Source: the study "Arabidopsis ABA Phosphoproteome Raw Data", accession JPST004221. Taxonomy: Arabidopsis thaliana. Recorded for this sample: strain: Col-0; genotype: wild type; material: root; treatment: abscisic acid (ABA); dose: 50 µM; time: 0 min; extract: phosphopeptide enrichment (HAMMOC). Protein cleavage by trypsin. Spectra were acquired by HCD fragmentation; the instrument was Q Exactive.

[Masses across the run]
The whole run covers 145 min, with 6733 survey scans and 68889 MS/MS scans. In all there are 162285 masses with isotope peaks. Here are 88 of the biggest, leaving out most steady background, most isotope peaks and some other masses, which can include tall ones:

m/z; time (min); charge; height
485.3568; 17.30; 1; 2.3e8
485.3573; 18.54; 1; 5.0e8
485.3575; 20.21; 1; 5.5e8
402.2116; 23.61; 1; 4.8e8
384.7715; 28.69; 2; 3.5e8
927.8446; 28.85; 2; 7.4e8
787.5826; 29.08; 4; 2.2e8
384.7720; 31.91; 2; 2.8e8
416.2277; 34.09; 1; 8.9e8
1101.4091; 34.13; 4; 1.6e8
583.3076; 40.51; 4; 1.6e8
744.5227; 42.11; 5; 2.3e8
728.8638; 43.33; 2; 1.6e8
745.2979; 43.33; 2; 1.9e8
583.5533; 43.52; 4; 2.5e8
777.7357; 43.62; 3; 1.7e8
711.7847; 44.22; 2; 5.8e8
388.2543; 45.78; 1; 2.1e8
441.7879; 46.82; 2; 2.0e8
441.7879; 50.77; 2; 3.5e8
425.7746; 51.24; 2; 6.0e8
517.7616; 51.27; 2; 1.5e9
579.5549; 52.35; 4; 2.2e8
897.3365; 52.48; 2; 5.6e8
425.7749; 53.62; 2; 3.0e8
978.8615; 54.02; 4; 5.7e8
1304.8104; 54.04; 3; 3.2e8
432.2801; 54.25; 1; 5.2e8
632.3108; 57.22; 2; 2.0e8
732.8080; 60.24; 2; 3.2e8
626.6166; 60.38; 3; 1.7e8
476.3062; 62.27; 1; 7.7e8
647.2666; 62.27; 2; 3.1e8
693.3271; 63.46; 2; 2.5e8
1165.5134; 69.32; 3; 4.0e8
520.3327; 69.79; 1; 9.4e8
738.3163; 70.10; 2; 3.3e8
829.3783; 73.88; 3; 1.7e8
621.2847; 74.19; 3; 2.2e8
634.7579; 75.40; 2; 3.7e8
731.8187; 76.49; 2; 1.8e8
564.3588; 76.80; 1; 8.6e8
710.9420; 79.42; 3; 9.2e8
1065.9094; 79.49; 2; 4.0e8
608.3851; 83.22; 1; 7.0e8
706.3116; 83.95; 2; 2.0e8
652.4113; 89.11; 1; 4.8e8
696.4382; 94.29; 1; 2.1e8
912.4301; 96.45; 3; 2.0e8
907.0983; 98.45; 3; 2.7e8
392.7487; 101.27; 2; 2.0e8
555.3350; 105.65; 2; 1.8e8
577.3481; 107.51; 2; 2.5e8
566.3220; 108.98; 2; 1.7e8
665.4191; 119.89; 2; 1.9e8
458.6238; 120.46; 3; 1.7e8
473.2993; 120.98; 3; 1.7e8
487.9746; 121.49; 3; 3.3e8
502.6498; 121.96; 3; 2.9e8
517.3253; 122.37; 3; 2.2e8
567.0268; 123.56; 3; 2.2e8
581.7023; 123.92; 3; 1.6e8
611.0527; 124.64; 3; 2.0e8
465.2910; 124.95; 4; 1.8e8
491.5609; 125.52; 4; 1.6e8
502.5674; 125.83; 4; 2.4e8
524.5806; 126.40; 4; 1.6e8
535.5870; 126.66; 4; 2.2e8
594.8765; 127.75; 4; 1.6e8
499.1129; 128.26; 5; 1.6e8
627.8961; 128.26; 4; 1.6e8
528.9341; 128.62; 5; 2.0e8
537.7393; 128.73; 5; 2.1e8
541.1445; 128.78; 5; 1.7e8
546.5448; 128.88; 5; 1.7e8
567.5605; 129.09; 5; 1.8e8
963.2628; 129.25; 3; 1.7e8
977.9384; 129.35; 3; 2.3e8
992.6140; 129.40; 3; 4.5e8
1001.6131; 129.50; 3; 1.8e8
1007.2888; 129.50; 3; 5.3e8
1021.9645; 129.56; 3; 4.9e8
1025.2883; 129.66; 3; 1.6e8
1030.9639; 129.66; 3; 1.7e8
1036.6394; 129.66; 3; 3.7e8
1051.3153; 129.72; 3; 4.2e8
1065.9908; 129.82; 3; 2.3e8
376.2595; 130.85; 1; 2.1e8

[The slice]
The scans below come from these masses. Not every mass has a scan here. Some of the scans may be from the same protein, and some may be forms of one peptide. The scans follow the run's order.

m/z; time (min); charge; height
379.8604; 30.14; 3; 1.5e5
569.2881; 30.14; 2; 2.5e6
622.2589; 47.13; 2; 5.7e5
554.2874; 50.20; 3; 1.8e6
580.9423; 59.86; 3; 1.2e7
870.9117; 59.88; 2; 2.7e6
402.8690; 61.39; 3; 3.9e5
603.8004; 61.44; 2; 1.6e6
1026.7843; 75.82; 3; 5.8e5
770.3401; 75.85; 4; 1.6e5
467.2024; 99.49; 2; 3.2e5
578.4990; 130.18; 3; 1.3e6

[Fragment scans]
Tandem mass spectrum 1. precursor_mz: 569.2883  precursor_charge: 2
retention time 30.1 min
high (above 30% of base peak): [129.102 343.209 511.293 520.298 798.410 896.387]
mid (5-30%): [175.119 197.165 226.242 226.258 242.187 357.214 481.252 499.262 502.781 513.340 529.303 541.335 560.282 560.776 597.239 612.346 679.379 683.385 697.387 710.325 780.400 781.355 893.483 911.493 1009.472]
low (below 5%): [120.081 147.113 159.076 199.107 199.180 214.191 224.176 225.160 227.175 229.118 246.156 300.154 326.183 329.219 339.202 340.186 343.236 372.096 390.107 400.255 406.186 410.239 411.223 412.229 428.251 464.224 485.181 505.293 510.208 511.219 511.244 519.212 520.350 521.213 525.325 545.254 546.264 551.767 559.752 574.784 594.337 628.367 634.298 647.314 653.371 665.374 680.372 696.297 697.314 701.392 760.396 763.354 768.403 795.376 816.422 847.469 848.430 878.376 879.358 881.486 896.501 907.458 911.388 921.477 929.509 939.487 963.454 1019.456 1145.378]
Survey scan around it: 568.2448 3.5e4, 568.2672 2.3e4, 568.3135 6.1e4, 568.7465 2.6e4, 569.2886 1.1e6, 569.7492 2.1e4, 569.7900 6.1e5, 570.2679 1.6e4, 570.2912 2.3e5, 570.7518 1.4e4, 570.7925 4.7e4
Match: KIDALSS[+79.9663]PAR - confident, 99%
Peak assignments:
175.119	y1
246.156	y2
343.209	y3
510.208	y4
597.239	y5
710.325	y6
781.355	y7
896.387	y8
1009.472	y9
242.187	b2
357.214	b3
428.251	b4
541.335	b5
628.367	b6
963.454	b9
326.183	y3-NH3
412.229	y4-H3PO4
499.262	y5-H3PO4
612.346	y6-H3PO4
683.385	y7-H3PO4
763.354	y7-H2O
798.410	y8-H3PO4
878.376	y8-H2O
879.358	y8-NH3
911.493	y9-H3PO4
224.176	b2-H2O
225.160	b2-NH3
339.202	b3-H2O
340.186	b3-NH3
410.239	b4-H2O
411.223	b4-NH3
697.387	b7-H3PO4
214.191	a2
329.219	a3
400.255	a4
513.340	a5
520.298	prec-H3PO4++
560.282	prec-H2O++
560.776	prec-NH3++
229.118	int ID
300.154	int IDA

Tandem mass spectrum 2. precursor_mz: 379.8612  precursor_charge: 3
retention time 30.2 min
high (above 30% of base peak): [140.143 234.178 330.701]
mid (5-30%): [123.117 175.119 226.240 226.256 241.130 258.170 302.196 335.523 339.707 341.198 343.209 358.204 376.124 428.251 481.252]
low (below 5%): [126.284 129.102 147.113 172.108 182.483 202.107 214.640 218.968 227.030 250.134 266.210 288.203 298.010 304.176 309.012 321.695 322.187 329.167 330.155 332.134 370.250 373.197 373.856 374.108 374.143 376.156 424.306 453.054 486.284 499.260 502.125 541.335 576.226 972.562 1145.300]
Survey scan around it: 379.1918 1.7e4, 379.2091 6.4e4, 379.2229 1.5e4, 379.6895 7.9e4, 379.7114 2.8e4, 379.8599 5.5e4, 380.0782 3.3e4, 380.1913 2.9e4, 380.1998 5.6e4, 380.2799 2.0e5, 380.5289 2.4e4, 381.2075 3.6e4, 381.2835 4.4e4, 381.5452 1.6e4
Match: KIDALS[+79.9663]SPAR - tentative, 50%; alternatively KIDALSS[+79.9663]PAR - tentative, 40%
Peak assignments for the first candidate:
175.119	y1
343.209	y3
172.108	y3++
428.251	b4
541.335	b5
499.260	y5-H3PO4
250.134	y5-H3PO4++
373.856	prec-H2O+++

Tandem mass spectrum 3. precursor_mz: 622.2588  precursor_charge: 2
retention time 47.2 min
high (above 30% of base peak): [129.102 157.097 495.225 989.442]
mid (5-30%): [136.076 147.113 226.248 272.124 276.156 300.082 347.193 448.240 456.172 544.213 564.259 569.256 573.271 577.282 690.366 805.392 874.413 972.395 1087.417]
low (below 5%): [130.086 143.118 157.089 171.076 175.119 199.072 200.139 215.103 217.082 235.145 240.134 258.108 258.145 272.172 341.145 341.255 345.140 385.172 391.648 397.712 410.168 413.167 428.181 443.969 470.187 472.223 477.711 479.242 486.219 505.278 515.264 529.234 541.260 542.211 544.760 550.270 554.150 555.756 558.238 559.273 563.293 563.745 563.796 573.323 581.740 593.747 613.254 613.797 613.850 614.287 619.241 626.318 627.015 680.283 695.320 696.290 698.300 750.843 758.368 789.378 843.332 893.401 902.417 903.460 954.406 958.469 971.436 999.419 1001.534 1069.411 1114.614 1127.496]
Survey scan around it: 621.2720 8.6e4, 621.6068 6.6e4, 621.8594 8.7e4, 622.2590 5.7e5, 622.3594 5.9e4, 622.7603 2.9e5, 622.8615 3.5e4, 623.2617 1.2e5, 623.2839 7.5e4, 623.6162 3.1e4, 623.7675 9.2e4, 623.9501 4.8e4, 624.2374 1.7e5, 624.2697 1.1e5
Match: GVDS[+79.9663]DLETAEK - confident, 99%
Peak assignments:
147.113	y1
276.156	y2
347.193	y3
448.240	y4
577.282	y5
690.366	y6
805.392	y7
972.395	y8
1087.417	y9
544.213	y9++
593.747	y10++
157.097	b2
272.124	b3
554.150	b5
130.086	y1-NH3
258.145	y2-H2O
559.273	y5-H2O
874.413	y8-H3PO4
989.442	y9-H3PO4
1069.411	y9-H2O
495.225	y9-H3PO4++
544.760	y10-H3PO4++
341.145	b4-H3PO4
456.172	b5-H3PO4
569.256	b6-H3PO4
698.300	b7-H3PO4
999.419	b10-H3PO4
129.102	a2
573.271	prec-H3PO4++
613.254	prec-H2O++
215.103	int VD

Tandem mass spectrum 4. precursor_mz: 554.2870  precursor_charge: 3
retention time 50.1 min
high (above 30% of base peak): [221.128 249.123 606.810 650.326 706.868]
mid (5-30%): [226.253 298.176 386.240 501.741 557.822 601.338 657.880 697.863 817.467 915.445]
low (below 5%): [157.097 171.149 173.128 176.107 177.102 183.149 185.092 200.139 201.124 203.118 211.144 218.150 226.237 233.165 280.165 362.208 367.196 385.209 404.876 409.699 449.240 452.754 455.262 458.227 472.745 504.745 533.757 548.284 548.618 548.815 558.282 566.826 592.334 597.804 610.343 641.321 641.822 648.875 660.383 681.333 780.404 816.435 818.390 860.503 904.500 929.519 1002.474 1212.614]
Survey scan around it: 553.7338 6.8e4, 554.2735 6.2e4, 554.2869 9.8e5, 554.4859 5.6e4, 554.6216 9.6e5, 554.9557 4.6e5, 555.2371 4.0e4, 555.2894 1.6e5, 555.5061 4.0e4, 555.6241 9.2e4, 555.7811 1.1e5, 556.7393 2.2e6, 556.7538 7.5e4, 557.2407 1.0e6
Match: TFISPLSPHKS[+79.9663]PAAK - confident, 99%
Peak assignments:
218.150	y2
386.240	y4
681.333	y6
818.390	y7
409.699	y7++
915.445	y8
458.227	y8++
1002.474	y9
501.741	y9++
558.282	y10++
1212.614	y11
606.810	y11++
650.326	y12++
706.868	y13++
780.404	y14++
249.123	b2
362.208	b3
449.240	b4
200.139	y2-H2O
201.124	y2-NH3
455.262	y5-H3PO4
817.467	y8-H3PO4
904.500	y9-H3PO4
452.754	y9-H3PO4++
557.822	y11-H3PO4++
597.804	y11-H2O++
601.338	y12-H3PO4++
641.321	y12-H2O++
657.880	y13-H3PO4++
697.863	y13-H2O++
221.128	a2
548.284	prec-H2O+++
157.097	int SP-CO
183.149	int PL-CO
185.092	int SP
211.144	int PL
280.165	int ISP-H2O
298.176	int ISP
385.209	int SPLS
660.383	int PLSPHK
548.618	prec-H2O+++ M+1
641.822	y12-H2O++ M+1

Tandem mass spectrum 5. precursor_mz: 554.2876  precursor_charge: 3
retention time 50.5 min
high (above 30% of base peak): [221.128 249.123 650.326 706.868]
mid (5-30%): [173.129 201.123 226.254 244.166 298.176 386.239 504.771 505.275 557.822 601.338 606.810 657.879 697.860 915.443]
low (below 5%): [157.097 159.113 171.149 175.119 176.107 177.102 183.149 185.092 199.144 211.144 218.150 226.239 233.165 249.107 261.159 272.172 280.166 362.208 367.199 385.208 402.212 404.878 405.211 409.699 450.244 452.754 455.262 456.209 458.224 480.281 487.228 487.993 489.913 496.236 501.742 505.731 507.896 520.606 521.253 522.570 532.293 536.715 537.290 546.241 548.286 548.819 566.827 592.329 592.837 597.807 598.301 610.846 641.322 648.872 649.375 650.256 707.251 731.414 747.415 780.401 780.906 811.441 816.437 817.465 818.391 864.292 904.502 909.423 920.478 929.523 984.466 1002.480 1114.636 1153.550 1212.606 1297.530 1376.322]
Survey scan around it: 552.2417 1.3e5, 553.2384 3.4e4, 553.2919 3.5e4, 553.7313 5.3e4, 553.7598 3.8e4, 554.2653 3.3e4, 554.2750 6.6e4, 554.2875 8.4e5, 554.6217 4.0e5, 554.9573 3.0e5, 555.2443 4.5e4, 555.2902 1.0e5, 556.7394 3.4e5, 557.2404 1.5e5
The same precursor as scan 4 and at about the same time. Recurring here: scan 4's y8++, y9, y9++, y11, y11++, y12++, y13++ and y14++.
Match: TFISPLSPHKS[+79.9663]PAAK - confident, 99%
Peak assignments:
218.150	y2
386.239	y4
818.391	y7
409.699	y7++
915.443	y8
458.224	y8++
1002.480	y9
501.742	y9++
1212.606	y11
606.810	y11++
650.326	y12++
706.868	y13++
780.401	y14++
520.606	y14+++
249.123	b2
362.208	b3
201.123	y2-NH3
455.262	y5-H3PO4
817.465	y8-H3PO4
904.502	y9-H3PO4
984.466	y9-H2O
452.754	y9-H3PO4++
1114.636	y11-H3PO4
557.822	y11-H3PO4++
597.807	y11-H2O++
598.301	y11-NH3++
601.338	y12-H3PO4++
641.322	y12-H2O++
657.879	y13-H3PO4++
697.860	y13-H2O++
731.414	y14-H3PO4++
221.128	a2
548.286	prec-H2O+++
157.097	int SP-CO
183.149	int PL-CO
185.092	int SP
211.144	int PL
233.165	int FI-CO
261.159	int FI
280.166	int ISP-H2O
298.176	int ISP
385.208	int SPLS
450.244	int SPHK

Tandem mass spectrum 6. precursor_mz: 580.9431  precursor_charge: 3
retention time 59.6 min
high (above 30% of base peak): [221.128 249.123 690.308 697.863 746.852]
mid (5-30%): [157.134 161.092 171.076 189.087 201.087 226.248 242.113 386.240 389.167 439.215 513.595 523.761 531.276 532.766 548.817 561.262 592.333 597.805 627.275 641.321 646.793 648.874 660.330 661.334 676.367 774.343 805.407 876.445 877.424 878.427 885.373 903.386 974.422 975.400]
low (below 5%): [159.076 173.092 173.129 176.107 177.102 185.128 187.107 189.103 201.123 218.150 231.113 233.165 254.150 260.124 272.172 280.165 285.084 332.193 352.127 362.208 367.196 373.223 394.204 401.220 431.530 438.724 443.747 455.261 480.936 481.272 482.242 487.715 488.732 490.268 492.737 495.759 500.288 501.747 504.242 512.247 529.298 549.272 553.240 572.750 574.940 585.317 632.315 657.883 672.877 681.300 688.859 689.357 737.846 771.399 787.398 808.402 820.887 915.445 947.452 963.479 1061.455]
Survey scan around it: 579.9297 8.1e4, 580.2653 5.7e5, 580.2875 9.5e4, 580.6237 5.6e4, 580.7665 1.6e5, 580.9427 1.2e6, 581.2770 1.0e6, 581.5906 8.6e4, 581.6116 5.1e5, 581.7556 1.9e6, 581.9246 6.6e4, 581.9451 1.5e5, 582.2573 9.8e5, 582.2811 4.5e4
Against scan 5, this peptide measures about 79.97 Da heavier. Shared peaks include that scan's b2, b3, y2, y4 and y8. Moved by the same mass, divided by the ion's charge: scan 5's y11++ to 646.793, y12++ to 690.308, y13++ to 746.852.
Match: TFISPLS[+79.9663]PHKS[+79.9663]PAAK - confident, 99%
Peak assignments:
218.150	y2
386.240	y4
553.240	y5
915.445	y8
646.793	y11++
690.308	y12++
746.852	y13++
249.123	b2
362.208	b3
201.123	y2-NH3
455.261	y5-H3PO4
492.737	y9-H3PO4++
597.805	y11-H3PO4++
641.321	y12-H3PO4++
681.300	y12-H2O++
697.863	y13-H3PO4++
737.846	y13-H2O++
771.399	y14-H3PO4++
231.113	b2-H2O
221.128	a2
574.940	prec-H2O+++

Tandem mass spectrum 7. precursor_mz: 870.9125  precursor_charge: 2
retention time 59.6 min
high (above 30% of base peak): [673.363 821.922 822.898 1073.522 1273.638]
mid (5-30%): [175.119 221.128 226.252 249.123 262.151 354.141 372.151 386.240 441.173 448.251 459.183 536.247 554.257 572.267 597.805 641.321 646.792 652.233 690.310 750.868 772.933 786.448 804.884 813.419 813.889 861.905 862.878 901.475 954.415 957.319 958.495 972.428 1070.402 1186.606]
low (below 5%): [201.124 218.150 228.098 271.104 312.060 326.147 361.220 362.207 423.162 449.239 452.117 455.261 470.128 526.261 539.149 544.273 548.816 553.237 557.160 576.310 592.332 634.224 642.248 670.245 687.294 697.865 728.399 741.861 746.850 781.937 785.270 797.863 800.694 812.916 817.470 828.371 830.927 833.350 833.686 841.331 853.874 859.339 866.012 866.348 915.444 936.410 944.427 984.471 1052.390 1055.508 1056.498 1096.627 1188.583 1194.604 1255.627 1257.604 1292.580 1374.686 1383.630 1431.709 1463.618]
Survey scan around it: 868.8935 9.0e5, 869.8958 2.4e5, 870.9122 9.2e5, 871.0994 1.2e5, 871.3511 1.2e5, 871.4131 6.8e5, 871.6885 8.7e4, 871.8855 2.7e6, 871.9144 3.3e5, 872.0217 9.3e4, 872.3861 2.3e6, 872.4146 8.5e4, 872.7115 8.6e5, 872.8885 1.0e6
Same neutral mass as scan 6, in a different charge state and at about the same time. Shared peaks include scan 6's b3, y2, y4, y5, y8, y11++, y12++ and y13++.
Match: TFISPLS[+79.9663]PHKS[+79.9663]PAAK - confident, 99%
Peak assignments:
218.150	y2
386.240	y4
553.237	y5
915.444	y8
1292.580	y11
646.792	y11++
690.310	y12++
746.850	y13++
249.123	b2
362.207	b3
449.239	b4
1188.583	b10
797.863	b14++
201.124	y2-NH3
455.261	y5-H3PO4
817.470	y8-H3PO4
984.471	y9-H3PO4
1194.604	y11-H3PO4
597.805	y11-H3PO4++
641.321	y12-H3PO4++
697.865	y13-H3PO4++
728.399	b7-H3PO4
1257.604	b11-H3PO4
221.128	a2
821.922	prec-H3PO4++
861.905	prec-H2O++

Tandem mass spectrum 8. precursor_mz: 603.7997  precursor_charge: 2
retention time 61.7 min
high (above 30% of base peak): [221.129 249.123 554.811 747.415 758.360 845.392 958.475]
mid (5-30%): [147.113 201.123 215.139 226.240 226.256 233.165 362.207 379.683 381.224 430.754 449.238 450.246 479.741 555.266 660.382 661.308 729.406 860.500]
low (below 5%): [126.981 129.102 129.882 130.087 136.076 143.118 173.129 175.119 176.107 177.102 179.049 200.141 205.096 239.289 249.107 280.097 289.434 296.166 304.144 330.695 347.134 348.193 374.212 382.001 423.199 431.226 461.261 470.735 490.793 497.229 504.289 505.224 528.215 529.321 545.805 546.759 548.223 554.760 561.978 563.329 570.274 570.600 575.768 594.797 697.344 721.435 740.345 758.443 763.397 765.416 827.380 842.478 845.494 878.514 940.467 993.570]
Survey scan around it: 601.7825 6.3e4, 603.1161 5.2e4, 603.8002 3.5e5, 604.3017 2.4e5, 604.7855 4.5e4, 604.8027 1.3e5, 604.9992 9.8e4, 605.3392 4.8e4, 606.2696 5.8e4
Compared with scan 4, the neutral mass is about 454.25 Da lighter. Recurring here: that scan's b2, b3 and b4. Shifted by that mass, divided by the ion's charge: that scan's y9 to 548.223 (y4 here), y11 to 758.360 (y6 here), y11++ to 379.683 (y6++ here), y12++ to 423.199 (y7++ here), y13++ to 479.741 (y8++ here).
Match: TFISPLS[+79.9663]PHK - confident, 99%
Peak assignments:
147.113	y1
381.224	y3
548.223	y4
661.308	y5
758.360	y6
379.683	y6++
845.392	y7
423.199	y7++
958.475	y8
479.741	y8++
249.123	b2
362.207	b3
449.238	b4
129.102	y1-H2O
130.087	y1-NH3
450.246	y4-H3PO4
563.329	y5-H3PO4
660.382	y6-H3PO4
740.345	y6-H2O
330.695	y6-H3PO4++
747.415	y7-H3PO4
827.380	y7-H2O
374.212	y7-H3PO4++
860.500	y8-H3PO4
940.467	y8-H2O
430.754	y8-H3PO4++
470.735	y8-H2O++
504.289	y9-H3PO4++
431.226	b4-H2O
221.129	a2
554.811	prec-H3PO4++
594.797	prec-H2O++
173.129	int IS-CO
201.123	int IS
348.193	int FIS

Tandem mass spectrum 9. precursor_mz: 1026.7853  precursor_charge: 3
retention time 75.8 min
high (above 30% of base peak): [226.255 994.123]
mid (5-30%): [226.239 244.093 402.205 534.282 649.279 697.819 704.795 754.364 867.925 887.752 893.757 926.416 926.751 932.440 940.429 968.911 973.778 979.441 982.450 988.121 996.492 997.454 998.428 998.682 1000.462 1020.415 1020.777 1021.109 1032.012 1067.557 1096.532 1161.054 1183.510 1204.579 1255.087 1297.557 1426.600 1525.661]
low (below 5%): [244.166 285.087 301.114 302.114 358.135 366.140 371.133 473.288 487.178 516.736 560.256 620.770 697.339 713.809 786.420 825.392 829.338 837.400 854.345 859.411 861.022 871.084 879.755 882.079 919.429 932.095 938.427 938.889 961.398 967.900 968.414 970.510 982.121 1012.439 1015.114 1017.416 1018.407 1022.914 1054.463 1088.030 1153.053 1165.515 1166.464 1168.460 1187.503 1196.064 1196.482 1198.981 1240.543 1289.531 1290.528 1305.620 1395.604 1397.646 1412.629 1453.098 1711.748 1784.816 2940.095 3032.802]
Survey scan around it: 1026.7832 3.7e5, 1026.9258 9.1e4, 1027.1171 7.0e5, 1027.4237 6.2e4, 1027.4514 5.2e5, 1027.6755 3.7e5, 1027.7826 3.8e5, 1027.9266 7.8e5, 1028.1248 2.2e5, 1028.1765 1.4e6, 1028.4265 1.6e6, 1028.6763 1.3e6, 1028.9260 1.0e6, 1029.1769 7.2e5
Match: WDS[+79.9663]TTSEEAKENLIFQSGGDREEVDR - fairly confident, 95%
Peak assignments:
402.205	y6++
516.736	y9++
560.256	y10++
697.819	y12++
754.364	y13++
867.925	y15++
932.440	y16++
996.492	y17++
1032.012	y18++
1096.532	y19++
1161.054	y20++
1204.579	y21++
1255.087	y22++
1305.620	y23++
926.416	y24+++
302.114	b2
859.411	y15-NH3++
1196.064	y21-NH3++
1397.646	y25-H3PO4++
371.133	b3-H3PO4
994.123	prec-H3PO4+++
1020.777	prec-H2O+++
1021.109	prec-NH3+++
926.751	y24+++ M+1

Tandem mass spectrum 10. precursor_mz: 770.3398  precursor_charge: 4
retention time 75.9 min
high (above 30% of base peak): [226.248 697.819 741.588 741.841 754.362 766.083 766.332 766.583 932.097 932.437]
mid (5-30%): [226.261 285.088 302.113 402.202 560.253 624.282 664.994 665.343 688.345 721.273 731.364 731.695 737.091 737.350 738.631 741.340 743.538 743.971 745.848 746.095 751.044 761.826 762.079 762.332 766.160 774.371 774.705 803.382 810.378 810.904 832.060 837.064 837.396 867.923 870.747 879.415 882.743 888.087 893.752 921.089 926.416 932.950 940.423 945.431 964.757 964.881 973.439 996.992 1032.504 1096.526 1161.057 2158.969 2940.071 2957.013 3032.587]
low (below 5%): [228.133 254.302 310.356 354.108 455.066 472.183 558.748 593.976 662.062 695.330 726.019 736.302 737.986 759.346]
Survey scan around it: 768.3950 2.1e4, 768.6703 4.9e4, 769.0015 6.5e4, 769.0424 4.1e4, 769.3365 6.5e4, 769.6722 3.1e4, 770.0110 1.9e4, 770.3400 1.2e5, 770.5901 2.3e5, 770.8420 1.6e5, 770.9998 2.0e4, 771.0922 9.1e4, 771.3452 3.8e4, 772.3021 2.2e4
Match: WDS[+79.9663]TTSEEAKENLIFQSGGDREEVDR - tentative, 40%; alternatively WDSTTS[+79.9663]EEAKENLIFQSGGDREEVDR - doubtful, 30%; alternatively WDST[+79.9663]TSEEAKENLIFQSGGDREEVDR - doubtful, 15%; alternatively WDSTT[+79.9663]SEEAKENLIFQSGGDREEVDR - doubtful, 15%
Peak assignments for the first candidate:
402.202	y6++
560.253	y10++
624.282	y11++
697.819	y12++
754.362	y13++
810.904	y14++
867.923	y15++
932.437	y16++
688.345	y18+++
1096.526	y19++
731.364	y19+++
1161.057	y20++
774.371	y20+++
803.382	y21+++
837.064	y22+++
870.747	y23+++
926.416	y24+++
964.757	y25+++
302.113	b2
472.183	b4-H3PO4
745.848	prec-H3PO4++++
766.083	prec-NH3++++
731.695	y19+++ M+1
746.095	prec-H3PO4++++ M+1
766.332	prec-NH3++++ M+1
766.583	prec-NH3++++ M+2
774.705	y20+++ M+1
837.396	y22+++ M+1

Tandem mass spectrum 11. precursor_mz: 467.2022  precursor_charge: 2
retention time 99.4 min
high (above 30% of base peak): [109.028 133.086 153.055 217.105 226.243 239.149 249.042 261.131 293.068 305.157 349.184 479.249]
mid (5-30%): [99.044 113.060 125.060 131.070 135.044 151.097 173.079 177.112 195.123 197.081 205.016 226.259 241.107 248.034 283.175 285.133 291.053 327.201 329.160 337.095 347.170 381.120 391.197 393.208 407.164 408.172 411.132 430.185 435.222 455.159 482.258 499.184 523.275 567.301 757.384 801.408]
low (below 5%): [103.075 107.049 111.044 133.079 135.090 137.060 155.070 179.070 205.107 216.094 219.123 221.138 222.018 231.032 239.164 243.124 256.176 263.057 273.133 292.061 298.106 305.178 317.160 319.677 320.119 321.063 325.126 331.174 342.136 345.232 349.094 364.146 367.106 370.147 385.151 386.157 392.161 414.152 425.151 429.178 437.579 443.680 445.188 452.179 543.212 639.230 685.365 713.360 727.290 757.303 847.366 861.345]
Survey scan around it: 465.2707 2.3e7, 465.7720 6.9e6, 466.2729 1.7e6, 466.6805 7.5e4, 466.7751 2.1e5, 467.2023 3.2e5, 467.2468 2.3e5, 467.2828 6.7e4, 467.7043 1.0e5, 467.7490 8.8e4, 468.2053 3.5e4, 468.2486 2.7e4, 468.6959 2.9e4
Match: unknown

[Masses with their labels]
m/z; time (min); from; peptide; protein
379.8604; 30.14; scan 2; KIDALS[+79.9663]SPAR (site uncertain); RBR1
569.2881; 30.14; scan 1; KIDALSS[+79.9663]PAR; RBR1
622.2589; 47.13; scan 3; GVDS[+79.9663]DLETAEK; Exocyst subunit Exo70 family protein (A0A7G2E4G3)
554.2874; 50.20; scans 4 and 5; TFISPLSPHKS[+79.9663]PAAK; RBR1
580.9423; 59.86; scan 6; TFISPLS[+79.9663]PHKS[+79.9663]PAAK; RBR1
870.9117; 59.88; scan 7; TFISPLS[+79.9663]PHKS[+79.9663]PAAK; RBR1
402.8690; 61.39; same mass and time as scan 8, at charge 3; TFISPLS[+79.9663]PHK; RBR1
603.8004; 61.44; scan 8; TFISPLS[+79.9663]PHK; RBR1
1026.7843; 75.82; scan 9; WDS[+79.9663]TTSEEAKENLIFQSGGDREEVDR; Exocyst subunit Exo70 family protein (A0A7G2E4G3)
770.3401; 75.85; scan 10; WDS[+79.9663]TTSEEAKENLIFQSGGDREEVDR (site uncertain); Exocyst subunit Exo70 family protein (A0A7G2E4G3)
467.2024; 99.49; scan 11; no label; -
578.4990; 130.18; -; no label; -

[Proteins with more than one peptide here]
- Scans 1, 2, 4, 5, 6, 7 and 8: 3 peptides of Retinoblastoma-related protein 1 (RBR1, Q9LKZ3). These scans cover residues 369-393 of its 1013 residues.
- Scans 3, 9 and 10: 2 peptides of Exocyst subunit Exo70 family protein (AT9943_LOCUS3864, A0A7G2E4G3). These scans cover residues 27-37 and 42-67 of its 641 residues.